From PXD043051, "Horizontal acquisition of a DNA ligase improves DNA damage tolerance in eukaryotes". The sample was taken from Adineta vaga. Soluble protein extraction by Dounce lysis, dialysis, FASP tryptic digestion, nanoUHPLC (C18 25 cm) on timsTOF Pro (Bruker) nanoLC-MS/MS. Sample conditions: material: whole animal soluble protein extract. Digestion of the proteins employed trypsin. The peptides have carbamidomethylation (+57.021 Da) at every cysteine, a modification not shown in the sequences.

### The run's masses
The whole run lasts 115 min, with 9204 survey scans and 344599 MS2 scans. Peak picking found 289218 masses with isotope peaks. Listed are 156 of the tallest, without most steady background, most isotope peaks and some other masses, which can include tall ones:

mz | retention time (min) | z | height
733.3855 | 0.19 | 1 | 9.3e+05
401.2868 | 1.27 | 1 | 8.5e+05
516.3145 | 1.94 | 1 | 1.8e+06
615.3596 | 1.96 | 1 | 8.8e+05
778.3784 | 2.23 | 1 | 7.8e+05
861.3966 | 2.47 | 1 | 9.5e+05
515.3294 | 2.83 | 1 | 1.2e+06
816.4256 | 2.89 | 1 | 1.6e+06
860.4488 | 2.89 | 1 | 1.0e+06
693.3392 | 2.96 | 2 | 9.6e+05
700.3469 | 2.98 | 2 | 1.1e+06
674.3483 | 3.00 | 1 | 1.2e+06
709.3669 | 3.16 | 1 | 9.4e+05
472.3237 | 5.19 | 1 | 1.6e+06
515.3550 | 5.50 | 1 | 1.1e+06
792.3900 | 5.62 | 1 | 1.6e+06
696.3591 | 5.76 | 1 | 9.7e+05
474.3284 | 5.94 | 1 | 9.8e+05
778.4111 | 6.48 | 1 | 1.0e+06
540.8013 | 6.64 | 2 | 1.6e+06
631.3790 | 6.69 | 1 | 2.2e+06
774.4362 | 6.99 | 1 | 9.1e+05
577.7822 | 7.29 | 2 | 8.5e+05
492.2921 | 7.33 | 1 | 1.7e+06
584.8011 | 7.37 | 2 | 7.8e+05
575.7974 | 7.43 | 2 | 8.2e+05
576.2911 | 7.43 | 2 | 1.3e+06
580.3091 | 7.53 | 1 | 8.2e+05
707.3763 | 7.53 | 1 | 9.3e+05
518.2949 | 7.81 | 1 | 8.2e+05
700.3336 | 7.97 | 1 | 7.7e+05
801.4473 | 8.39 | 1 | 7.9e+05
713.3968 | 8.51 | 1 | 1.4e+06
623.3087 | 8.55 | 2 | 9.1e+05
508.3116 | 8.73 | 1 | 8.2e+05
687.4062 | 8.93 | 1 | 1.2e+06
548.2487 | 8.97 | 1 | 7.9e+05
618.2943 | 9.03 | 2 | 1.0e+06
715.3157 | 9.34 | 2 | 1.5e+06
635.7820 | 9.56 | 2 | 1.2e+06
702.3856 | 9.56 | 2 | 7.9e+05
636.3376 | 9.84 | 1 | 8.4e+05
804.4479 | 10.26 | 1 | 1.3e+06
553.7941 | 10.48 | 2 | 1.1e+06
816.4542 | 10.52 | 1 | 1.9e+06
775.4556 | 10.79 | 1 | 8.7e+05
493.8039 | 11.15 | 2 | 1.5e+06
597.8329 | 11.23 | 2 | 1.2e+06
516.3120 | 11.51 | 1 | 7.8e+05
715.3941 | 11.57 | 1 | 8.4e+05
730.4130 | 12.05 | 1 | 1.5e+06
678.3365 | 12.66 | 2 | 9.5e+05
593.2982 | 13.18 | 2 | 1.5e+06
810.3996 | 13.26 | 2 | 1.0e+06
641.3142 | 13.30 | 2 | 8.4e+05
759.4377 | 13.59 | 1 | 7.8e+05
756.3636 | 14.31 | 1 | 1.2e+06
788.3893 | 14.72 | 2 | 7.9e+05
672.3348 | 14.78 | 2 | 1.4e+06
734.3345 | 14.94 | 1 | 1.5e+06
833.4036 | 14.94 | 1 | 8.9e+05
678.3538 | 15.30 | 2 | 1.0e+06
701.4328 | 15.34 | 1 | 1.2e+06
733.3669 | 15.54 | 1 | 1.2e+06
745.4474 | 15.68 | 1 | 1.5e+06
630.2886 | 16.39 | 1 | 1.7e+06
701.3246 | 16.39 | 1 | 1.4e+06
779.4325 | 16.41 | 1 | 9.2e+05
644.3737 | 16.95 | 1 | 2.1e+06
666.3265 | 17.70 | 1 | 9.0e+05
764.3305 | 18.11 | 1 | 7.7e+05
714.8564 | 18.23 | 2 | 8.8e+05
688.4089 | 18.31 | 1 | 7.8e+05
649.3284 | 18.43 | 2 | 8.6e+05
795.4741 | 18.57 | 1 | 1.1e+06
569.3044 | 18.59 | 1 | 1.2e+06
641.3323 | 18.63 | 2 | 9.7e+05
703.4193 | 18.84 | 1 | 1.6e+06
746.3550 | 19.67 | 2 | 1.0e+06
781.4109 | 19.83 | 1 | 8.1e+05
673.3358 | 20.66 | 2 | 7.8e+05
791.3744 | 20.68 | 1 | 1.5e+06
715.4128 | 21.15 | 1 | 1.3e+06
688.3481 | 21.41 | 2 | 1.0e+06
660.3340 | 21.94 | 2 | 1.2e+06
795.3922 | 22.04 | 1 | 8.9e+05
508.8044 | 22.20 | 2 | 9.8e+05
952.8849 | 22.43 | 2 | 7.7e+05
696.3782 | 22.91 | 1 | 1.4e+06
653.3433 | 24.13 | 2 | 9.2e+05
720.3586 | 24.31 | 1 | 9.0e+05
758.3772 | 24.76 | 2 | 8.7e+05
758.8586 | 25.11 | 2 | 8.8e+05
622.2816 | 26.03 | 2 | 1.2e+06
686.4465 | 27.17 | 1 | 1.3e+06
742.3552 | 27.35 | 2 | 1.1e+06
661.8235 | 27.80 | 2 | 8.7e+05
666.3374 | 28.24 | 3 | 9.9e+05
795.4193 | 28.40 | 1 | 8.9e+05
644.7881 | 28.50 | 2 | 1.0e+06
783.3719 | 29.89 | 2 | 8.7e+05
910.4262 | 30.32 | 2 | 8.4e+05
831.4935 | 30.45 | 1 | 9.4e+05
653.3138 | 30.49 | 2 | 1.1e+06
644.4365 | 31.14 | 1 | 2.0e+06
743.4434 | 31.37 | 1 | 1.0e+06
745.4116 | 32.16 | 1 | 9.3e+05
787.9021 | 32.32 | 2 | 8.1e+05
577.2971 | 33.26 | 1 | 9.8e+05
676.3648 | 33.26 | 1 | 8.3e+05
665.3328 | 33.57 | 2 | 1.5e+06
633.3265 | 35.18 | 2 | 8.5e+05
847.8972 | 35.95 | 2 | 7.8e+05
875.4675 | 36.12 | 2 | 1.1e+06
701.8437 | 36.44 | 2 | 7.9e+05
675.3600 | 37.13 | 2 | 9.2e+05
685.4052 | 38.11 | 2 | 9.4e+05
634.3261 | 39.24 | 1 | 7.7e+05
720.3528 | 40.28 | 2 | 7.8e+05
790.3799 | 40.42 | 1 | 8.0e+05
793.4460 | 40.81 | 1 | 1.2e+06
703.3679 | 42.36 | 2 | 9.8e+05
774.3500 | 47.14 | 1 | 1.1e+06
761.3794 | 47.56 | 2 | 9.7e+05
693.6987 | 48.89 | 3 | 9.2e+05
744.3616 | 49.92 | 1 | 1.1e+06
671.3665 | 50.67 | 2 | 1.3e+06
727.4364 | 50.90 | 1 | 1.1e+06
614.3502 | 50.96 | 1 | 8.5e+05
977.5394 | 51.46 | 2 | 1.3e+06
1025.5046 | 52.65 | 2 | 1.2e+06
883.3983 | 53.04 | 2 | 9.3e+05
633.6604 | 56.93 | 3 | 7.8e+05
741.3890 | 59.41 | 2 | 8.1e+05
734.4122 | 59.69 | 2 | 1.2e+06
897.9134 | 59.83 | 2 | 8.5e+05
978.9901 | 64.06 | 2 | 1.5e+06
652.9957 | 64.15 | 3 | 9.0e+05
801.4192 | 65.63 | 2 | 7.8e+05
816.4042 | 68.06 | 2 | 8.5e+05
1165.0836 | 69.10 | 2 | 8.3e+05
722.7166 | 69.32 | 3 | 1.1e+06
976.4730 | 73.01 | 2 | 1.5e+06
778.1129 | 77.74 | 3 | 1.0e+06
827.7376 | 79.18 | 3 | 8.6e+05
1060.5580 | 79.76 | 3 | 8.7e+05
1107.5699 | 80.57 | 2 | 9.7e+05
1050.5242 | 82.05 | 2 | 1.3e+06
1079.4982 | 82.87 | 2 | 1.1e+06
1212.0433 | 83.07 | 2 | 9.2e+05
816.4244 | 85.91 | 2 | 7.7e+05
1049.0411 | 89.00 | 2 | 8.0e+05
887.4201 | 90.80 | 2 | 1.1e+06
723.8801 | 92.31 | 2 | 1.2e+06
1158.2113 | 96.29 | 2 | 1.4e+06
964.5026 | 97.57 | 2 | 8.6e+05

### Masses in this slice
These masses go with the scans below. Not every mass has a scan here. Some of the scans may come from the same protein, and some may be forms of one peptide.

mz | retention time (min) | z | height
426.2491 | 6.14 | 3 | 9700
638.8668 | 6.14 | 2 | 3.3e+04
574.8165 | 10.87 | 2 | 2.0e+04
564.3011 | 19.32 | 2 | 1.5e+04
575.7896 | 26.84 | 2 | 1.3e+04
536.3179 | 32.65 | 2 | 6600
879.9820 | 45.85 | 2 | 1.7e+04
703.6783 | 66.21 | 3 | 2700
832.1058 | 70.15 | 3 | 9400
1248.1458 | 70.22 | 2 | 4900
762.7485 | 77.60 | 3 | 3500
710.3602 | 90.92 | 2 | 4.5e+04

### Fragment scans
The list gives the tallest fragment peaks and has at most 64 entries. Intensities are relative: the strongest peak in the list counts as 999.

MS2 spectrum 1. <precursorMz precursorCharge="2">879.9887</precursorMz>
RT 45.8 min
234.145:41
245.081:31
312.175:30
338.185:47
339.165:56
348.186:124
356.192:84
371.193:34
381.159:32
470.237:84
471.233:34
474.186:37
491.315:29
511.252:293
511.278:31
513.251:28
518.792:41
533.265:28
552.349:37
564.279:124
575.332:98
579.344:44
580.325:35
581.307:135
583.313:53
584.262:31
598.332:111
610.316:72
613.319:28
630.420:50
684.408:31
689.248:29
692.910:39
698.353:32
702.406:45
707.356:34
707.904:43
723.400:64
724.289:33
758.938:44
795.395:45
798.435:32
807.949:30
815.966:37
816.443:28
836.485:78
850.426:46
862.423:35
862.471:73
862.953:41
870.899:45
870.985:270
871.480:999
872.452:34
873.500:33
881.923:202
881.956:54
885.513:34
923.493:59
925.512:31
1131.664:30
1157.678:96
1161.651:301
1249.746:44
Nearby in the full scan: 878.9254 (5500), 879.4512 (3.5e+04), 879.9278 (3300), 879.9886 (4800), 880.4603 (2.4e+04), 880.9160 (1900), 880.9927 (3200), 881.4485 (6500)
Annotation: 871.480 [parent-NH3²⁺]; 1161.651 [y10]; 511.252 [y4]; 870.985 [parent-H2O²⁺]; 581.307 [b5-NH3]; 348.186 [y3]; 598.332 [b5]; 575.332 [b10²⁺]; 470.237 [b4]; 356.192 [b3]; 836.485 [y7]; 610.316 [y5]; 723.400 [y6]; 923.493 [b8]; 339.165 [b3-NH3]; 338.185 [b3-H2O]; 702.406 [y12²⁺]; 758.938 [y13²⁺]; 518.792 [b9²⁺]; 234.145 [y2]; 815.966 [y14²⁺]; 580.325 [b5-H2O]; 798.435 [b14-NH3²⁺]; 1131.664 [b10-H2O]
Best candidate: QNINKPVELLVYNSK [near certain, 99%]

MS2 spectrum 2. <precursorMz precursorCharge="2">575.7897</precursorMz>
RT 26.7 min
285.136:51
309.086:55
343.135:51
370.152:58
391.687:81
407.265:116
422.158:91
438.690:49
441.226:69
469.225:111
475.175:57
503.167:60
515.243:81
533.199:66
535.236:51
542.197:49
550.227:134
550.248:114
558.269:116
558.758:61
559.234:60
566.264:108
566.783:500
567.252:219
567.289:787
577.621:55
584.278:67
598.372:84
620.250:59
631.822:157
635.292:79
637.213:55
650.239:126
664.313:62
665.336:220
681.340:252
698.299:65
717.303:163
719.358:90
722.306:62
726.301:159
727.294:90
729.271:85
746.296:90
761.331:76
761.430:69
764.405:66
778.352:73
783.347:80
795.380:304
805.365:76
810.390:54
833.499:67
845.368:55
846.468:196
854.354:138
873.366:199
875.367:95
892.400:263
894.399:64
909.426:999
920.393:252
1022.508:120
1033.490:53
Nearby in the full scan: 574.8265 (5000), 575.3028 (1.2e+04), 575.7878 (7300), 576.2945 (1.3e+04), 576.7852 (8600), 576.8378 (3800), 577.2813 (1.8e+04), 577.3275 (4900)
Annotation: 909.426 [y7]; 567.289 [y4]; 566.783 [parent-H2O²⁺]; 795.380 [y6]; 892.400 [y7-NH3]; 681.340 [y5]; 567.252 [b5-NH3]; 873.366 [b7-H2O]; 726.301 [b6-H2O]; 1022.508 [y8]; 407.265 [y3]; 566.264 [b5-H2O]; 778.352 [y6-NH3]; 584.278 [b5]; 664.313 [y5-NH3]; 503.167 [internal NNNC]; 535.236 [internal NCFL]; 343.135 [internal NNN]
Best candidate: QINNNCFLK [near certain, 99%]

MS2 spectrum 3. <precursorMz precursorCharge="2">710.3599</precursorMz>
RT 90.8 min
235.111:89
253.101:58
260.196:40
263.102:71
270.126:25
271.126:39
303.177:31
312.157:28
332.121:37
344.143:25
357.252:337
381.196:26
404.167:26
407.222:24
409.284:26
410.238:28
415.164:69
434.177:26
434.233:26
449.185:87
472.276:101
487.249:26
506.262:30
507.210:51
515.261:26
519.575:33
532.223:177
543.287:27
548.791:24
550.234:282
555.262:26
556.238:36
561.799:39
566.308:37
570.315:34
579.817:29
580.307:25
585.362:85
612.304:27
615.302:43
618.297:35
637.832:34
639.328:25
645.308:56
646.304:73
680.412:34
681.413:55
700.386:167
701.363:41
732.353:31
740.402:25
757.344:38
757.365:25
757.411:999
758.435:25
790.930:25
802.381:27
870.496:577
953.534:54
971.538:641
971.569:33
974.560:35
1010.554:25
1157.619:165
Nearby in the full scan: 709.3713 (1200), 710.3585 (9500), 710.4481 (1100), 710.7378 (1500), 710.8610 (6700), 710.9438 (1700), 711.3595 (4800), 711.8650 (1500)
Annotation: 757.411 [y7]; 971.538 [y9]; 870.496 [y8]; 357.252 [y3]; 550.234 [b4]; 532.223 [b4-H2O]; 700.386 [y6]; 1157.619 [y10]; 472.276 [y4]; 235.111 [a2]; 449.185 [b3]; 585.362 [y5]; 263.102 [b2]; 645.308 [b5-H2O]; 953.534 [y9-H2O]; 701.363 [parent-H2O²⁺]; 260.196 [y2]; 570.315 [y10-H2O²⁺]; 344.143 [internal S[+27.9949]ID]
Best candidate: DFWTIGS[+27.9949]IDPIK [very likely, 90%]

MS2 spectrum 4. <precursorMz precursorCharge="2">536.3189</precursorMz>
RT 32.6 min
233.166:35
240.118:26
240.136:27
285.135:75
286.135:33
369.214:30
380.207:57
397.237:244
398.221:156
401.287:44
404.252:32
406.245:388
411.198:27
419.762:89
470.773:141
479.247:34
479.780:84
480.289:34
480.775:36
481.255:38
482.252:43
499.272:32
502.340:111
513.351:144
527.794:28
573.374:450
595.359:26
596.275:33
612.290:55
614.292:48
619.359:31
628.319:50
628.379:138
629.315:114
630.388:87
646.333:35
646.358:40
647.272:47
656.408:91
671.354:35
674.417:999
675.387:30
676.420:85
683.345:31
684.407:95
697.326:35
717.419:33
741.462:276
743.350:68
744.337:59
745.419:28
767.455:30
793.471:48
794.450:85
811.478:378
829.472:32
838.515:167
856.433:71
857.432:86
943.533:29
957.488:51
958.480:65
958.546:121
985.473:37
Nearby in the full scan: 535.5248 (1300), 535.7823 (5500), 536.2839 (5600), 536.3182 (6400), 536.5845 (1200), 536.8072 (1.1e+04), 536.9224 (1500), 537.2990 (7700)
Annotation: 674.417 [y6]; 573.374 [y5]; 406.245 [y7²⁺]; 811.478 [y7]; 397.237 [y7-H2O²⁺]; 398.221 [b3]; 470.773 [y8-H2O²⁺]; 958.546 [y8]; 502.340 [y4]; 656.408 [y6-H2O]; 794.450 [y7-NH3]; 479.780 [y8²⁺]; 285.135 [internal FH]; 380.207 [b3-H2O]; 793.471 [y7-H2O]; 401.287 [y3]; 481.255 [b4-H2O]; 233.166 [a2]; 671.354 [b6]; 499.272 [b4]; 411.198 [internal HTAT]
Best candidate: IFHTATLLR [near certain, 99%]

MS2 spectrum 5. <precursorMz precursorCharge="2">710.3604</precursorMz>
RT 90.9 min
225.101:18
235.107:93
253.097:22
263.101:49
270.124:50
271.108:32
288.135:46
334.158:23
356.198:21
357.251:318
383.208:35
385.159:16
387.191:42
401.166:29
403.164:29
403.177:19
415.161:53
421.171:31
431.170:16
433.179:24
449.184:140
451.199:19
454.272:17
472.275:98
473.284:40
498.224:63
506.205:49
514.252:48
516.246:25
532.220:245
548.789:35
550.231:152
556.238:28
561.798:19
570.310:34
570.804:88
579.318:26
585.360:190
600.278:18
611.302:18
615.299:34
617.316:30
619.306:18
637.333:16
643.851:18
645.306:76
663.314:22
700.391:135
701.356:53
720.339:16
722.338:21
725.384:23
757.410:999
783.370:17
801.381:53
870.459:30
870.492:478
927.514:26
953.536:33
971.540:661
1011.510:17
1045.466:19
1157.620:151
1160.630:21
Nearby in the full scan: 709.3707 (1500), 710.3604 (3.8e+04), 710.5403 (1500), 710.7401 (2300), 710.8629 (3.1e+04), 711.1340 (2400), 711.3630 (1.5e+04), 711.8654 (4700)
The same precursor as scan 3 and at about the same time. The peaks in common include that scan's y3, y4, y5, y6, y7, y8, y9 and y10.
Annotation: 757.410 [y7]; 971.540 [y9]; 870.492 [y8]; 357.251 [y3]; 532.220 [b4-H2O]; 585.360 [y5]; 550.231 [b4]; 1157.620 [y10]; 449.184 [b3]; 700.391 [y6]; 472.275 [y4]; 235.107 [a2]; 570.804 [y10-NH3²⁺]; 645.306 [b5-H2O]; 701.356 [parent-H2O²⁺]; 270.124 [internal WT-H2O]; 263.101 [b2]; 288.135 [internal WT]; 387.191 [internal TIGS[+27.9949]]; 570.310 [y10-H2O²⁺]; 953.536 [y9-H2O]; 401.166 [internal GS[+27.9949]ID]; 579.318 [y10²⁺]; 334.158 [internal FW]; 663.314 [b5]; 1045.466 [b9-H2O]; 643.851 [y11-H2O²⁺]; 454.272 [y4-H2O]; 720.339 [b6]; 431.170 [b3-H2O]
Best candidate: DFWTIGS[+27.9949]IDPIK [very likely, 90%]

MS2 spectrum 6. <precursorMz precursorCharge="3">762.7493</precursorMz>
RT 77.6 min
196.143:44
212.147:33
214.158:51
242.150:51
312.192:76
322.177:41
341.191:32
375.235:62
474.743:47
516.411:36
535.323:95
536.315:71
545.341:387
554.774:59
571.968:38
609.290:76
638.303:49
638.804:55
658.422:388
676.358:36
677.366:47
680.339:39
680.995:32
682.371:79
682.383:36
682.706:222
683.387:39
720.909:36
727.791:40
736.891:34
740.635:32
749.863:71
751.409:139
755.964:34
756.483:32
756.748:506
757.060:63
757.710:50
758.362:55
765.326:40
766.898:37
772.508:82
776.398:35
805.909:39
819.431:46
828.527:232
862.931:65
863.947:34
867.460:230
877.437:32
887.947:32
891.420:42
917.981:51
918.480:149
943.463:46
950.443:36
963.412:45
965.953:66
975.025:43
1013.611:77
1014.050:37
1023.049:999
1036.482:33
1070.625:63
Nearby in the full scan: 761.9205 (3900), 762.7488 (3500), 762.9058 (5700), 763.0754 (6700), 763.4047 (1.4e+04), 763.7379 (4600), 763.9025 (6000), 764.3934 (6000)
Annotation: 1023.049 [y19²⁺]; 756.748 [parent-H2O³⁺]; 658.422 [y6]; 545.341 [y5]; 828.527 [y8]; 867.460 [y16²⁺]; 535.323 [b5-H2O]; 682.371 [y19³⁺]; 1013.611 [y10]; 312.192 [internal PLT]; 749.863 [b14-NH3²⁺]; 1070.625 [y11]; 375.235 [y3]; 242.150 [b2]; 917.981 [y17²⁺]; 677.366 [y13-NH3²⁺]; 322.177 [b3-NH3]; 805.909 [b15-H2O²⁺]; 1014.050 [y19-H2O²⁺]
Best candidate: QIPLTPHENWGGQGLLGLSIR [near certain, 99%]

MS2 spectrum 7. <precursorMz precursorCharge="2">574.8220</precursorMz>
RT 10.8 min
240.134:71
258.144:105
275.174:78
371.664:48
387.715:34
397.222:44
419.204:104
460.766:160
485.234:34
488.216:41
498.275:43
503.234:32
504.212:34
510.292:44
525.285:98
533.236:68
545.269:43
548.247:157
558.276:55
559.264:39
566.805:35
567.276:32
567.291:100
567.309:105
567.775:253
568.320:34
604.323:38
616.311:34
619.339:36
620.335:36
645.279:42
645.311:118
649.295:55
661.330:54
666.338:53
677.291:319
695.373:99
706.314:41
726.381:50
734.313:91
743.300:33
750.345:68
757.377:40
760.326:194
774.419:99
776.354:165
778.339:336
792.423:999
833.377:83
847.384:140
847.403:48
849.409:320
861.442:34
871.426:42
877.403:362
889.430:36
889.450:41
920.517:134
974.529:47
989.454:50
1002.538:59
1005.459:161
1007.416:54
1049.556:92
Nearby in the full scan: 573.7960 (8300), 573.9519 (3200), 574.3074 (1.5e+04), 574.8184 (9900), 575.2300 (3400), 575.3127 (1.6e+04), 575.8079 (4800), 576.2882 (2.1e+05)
Annotation: 792.423 [y7]; 460.766 [y8²⁺]; 920.517 [y8]; 567.309 [y5]; 695.373 [y6]; 774.419 [y7-H2O]; 525.285 [y9²⁺]; 1049.556 [y9]; 533.236 [internal PQGSY]; 1002.538 [b9]; 726.381 [b7]; 974.529 [a9]; 510.292 [y4]; 871.426 [b8-H2O]; 889.450 [b8]; 861.442 [a8]; 387.715 [y7-H2O²⁺]
Best candidate: VEKPQGSYIK [near certain, 99%]

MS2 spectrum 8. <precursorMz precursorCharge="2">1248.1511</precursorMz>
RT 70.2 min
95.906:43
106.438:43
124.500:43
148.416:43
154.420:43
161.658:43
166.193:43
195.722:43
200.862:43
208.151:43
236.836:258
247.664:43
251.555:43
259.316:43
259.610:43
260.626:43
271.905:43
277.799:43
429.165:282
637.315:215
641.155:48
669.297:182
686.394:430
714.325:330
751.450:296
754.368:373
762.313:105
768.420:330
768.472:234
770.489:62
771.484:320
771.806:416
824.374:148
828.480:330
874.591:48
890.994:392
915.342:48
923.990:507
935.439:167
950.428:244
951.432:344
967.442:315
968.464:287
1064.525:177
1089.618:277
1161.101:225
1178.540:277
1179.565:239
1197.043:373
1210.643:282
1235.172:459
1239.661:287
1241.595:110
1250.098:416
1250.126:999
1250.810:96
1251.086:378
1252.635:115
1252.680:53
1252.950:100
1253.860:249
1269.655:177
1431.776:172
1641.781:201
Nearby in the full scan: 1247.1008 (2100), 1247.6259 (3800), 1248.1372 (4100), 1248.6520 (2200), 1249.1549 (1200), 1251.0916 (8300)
Annotation: none made
Best candidate: unassigned

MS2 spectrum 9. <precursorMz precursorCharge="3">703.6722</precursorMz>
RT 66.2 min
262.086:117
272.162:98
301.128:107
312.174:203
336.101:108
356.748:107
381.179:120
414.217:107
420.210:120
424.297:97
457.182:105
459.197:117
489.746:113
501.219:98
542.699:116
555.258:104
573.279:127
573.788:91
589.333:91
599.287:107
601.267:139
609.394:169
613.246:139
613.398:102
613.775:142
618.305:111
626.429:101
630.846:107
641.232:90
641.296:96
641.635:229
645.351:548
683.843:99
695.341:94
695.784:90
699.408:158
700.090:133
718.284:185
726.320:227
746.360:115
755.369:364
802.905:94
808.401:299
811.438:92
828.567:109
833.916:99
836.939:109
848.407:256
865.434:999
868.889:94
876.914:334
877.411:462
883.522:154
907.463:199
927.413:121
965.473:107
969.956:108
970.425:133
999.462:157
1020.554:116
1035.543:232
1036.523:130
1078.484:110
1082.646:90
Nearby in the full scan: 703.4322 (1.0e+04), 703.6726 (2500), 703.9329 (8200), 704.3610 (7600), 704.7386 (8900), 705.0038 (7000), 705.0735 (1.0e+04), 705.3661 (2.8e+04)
Annotation: 865.434 [y7]; 645.351 [y5]; 877.411 [y17²⁺+i]; 755.369 [y14²⁺]; 876.914 [y17²⁺]; 848.407 [y16²⁺]; 1035.543 [y9]; 726.320 [b8-H2O]; 312.174 [y2]; 746.360 [y14-H2O²⁺]; 969.956 [y18²⁺]; 414.217 [b4]
Best candidate: IGWGGEGSLGCGIGYGYLHR [very likely, 90%]

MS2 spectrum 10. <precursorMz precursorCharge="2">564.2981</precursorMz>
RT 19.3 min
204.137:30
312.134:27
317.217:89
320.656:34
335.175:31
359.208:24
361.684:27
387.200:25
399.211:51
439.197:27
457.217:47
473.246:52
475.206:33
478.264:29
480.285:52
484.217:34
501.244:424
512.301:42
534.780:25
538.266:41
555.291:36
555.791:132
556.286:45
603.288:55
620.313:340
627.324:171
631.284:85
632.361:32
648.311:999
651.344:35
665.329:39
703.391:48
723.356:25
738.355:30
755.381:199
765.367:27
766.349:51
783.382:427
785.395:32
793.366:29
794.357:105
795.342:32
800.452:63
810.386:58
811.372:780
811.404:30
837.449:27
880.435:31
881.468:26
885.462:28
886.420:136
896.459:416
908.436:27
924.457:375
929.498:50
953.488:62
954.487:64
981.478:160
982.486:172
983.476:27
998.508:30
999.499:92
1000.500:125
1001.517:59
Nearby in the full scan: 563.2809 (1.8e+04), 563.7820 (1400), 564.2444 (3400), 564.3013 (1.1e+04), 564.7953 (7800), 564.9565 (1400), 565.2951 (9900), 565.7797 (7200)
Annotation: 648.311 [b5]; 811.372 [b6]; 783.382 [a6]; 501.244 [b4]; 896.459 [a7]; 924.457 [b7]; 620.313 [a5]; 982.486 [b8+i]; 981.478 [b8]; 555.791 [parent-NH3²⁺]; 794.357 [b6-NH3]; 317.217 [y3]; 631.284 [b5-NH3]; 954.487 [y8-H2O+i]; 953.488 [y8-H2O]; 480.285 [y4]; 473.246 [a4]; 538.266 [internal NFYL]; 555.291 [parent-H2O²⁺]; 484.217 [b4-NH3]; 204.137 [y2]; 793.366 [b6-H2O]; 387.200 [b3]; 359.208 [a3]
Best candidate: RETNFYLGK [near certain, 99%]

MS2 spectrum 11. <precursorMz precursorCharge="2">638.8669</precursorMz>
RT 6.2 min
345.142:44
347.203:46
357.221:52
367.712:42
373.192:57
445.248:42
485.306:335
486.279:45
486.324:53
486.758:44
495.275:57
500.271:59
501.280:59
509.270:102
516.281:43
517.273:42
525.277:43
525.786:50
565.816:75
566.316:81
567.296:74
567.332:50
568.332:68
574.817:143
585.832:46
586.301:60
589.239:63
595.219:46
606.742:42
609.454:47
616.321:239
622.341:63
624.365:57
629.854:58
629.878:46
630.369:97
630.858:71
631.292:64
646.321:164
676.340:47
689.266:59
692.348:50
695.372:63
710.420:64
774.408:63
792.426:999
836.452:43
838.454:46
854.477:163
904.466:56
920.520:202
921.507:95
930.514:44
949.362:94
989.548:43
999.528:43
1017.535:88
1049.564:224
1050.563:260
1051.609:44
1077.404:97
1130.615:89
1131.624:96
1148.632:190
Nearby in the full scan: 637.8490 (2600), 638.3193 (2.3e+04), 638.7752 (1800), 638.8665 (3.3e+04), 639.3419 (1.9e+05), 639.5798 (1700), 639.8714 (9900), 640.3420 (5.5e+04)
Relative to scan 7, this peptide measures about 128.09 Da heavier. Shared peaks include that scan's y6, y7, y8, y9 and y9²⁺. Shifted by that mass: scan 7's b7 to 854.477 (b8 here), b8 to 1017.535 (b9 here), b9 to 1130.615 (b10 here).
Annotation: 792.426 [y7]; 485.306 [b4]; 1050.563 [y9+i]; 1049.564 [y9]; 920.520 [y8]; 1148.632 [y10]; 646.321 [internal PQGSYI]; 854.477 [b8]; 574.817 [y10²⁺]; 509.270 [b9²⁺]; 1131.624 [b10+i]; 1130.615 [b10]; 1017.535 [b9]; 566.316 [b10²⁺+i]; 565.816 [b10²⁺]; 710.420 [b6]; 695.372 [y6]; 774.408 [y7-H2O]; 500.271 [b9-H2O²⁺]; 629.854 [parent-H2O²⁺]; 347.203 [b6-NH3²⁺]; 525.277 [y9²⁺]; 836.452 [b8-H2O]; 516.281 [y9-H2O²⁺]; 989.548 [a9]; 999.528 [b9-H2O]
Best candidate: KVEKPQGSYIK [near certain, 99%]

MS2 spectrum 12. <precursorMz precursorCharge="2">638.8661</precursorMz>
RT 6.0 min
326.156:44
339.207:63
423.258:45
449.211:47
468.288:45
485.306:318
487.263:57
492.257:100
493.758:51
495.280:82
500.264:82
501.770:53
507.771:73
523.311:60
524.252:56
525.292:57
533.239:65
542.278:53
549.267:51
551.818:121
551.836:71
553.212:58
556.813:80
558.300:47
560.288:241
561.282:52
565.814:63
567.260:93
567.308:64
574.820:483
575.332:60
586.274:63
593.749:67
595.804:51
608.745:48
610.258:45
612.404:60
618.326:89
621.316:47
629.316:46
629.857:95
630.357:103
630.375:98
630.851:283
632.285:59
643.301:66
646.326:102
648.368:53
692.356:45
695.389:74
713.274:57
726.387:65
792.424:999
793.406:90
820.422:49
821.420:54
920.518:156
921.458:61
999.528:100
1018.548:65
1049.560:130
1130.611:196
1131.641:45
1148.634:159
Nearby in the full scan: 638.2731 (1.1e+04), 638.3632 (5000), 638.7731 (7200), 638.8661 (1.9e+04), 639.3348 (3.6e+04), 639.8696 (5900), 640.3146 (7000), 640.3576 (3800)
Same precursor as scan 11 and at about the same time. Recurring here: scan 11's b4, b10, b10²⁺, y7, y8, y9, y10 and y10²⁺.
Annotation: 792.424 [y7]; 574.820 [y10²⁺]; 485.306 [b4]; 1130.611 [b10]; 1148.634 [y10]; 920.518 [y8]; 1049.560 [y9]; 630.357 [parent-NH3²⁺]; 999.528 [b9-H2O]; 629.857 [parent-H2O²⁺]; 500.264 [b9-H2O²⁺]; 556.813 [b10-H2O²⁺]; 567.308 [y5]; 339.207 [b3-H2O]; 565.814 [b10²⁺]; 525.292 [y9²⁺]; 468.288 [b4-NH3]; 423.258 [y3]
Best candidate: KVEKPQGSYIK [near certain, 99%]

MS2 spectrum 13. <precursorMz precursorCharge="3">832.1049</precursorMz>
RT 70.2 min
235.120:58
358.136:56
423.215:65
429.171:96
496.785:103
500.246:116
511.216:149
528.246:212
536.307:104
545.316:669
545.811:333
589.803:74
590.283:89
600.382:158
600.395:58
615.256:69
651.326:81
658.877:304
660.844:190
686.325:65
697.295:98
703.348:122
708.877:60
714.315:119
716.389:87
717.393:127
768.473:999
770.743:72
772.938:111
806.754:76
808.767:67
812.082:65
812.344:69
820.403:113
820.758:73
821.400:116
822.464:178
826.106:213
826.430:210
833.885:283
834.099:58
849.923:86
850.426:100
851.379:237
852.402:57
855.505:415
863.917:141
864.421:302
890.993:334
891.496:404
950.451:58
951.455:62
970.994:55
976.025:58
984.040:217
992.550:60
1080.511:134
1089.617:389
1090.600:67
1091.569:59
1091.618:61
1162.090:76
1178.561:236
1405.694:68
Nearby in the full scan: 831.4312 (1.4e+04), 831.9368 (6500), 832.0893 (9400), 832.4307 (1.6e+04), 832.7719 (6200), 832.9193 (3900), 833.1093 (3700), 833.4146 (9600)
Annotation: 768.473 [y8]; 545.316 [y11²⁺]; 855.505 [y9]; 891.496 [y17²⁺+i]; 1089.617 [y11]; 890.993 [y17²⁺]; 658.877 [y13²⁺]; 851.379 [b7]; 1178.561 [b10]; 984.040 [y18²⁺]; 826.106 [parent-H2O³⁺]; 528.246 [b5]; 826.430 [parent-NH3³⁺]; 822.464 [y16²⁺]; 600.382 [y6]; 511.216 [b5-NH3]; 863.917 [b15²⁺]; 703.348 [b12²⁺]; 714.315 [b6]; 500.246 [a5]; 820.403 [b14²⁺]; 772.938 [y15²⁺]; 536.307 [y11-H2O²⁺]; 496.785 [y10²⁺]; 697.295 [b6-NH3]; 429.171 [b4]; 716.389 [y14²⁺]; 1405.694 [b12]; 1090.600 [y20²⁺]; 423.215 [internal VWH]; 686.325 [a6]; 951.455 [b8+i]; 992.550 [y10]; 950.451 [b8]; 235.120 [internal PH]; 358.136 [internal NEN]
Best candidate: ANENVWHVLDVQPHSPAALAGLR [likely, 65%]; ANENVWHIVDVQPHSPAALAGLR [long shot, 30%]

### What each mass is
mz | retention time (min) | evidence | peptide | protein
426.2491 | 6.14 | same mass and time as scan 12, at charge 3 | KVEKPQGSYIK | Large ribosomal subunit protein eL33 (A0A814APV1)
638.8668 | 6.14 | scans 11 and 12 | KVEKPQGSYIK | Large ribosomal subunit protein eL33 (A0A814APV1)
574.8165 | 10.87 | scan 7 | VEKPQGSYIK | Large ribosomal subunit protein eL33 (A0A814APV1)
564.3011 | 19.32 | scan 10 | RETNFYLGK | Large ribosomal subunit protein eL33 (A0A814APV1)
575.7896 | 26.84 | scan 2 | QINNNCFLK | Apple domain-containing protein (A0A819M1A7)
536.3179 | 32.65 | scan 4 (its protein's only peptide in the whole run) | IFHTATLLR | Uncharacterized protein (A0A815B3I3) (rests on one peptide)
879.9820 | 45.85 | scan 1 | QNINKPVELLVYNSK | PDZ GRASP-type domain-containing protein (A0A815VQ62)
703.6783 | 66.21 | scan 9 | IGWGGEGSLGCGIGYGYLHR | PDZ GRASP-type domain-containing protein (A0A815VQ62)
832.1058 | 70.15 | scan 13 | ANENVWHVLDVQPHSPAALAGLR (uncertain) | PDZ GRASP-type domain-containing protein (A0A815VQ62), if the peptide is right
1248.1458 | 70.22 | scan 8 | unknown | -
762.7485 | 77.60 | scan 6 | QIPLTPHENWGGQGLLGLSIR | PDZ GRASP-type domain-containing protein (A0A815VQ62)
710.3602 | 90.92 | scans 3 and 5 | DFWTIGS[+27.9949]IDPIK | Apple domain-containing protein (A0A819M1A7)

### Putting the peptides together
- Scans 1, 6 and 9: 3 peptides of PDZ GRASP-type domain-containing protein (XAT740_LOCUS41765, A0A815VQ62, Adineta ricciae). These scans cover residues 62-76, 82-102 and 183-202 of its 432 residues. Scan 13 may belong here too.
- Scans 2, 3 and 5: 2 peptides of Apple domain-containing protein (IZO911_LOCUS40278, A0A819M1A7, Adineta steineri). These scans cover residues 223-234 and 434-442 of its 569 residues.
- Scans 7, 10, 11 and 12: 3 peptides of Large ribosomal subunit protein eL33 (EDS130_LOCUS10582, A0A814APV1, Adineta ricciae). These scans cover residues 43-53 and 89-97 of its 163 residues.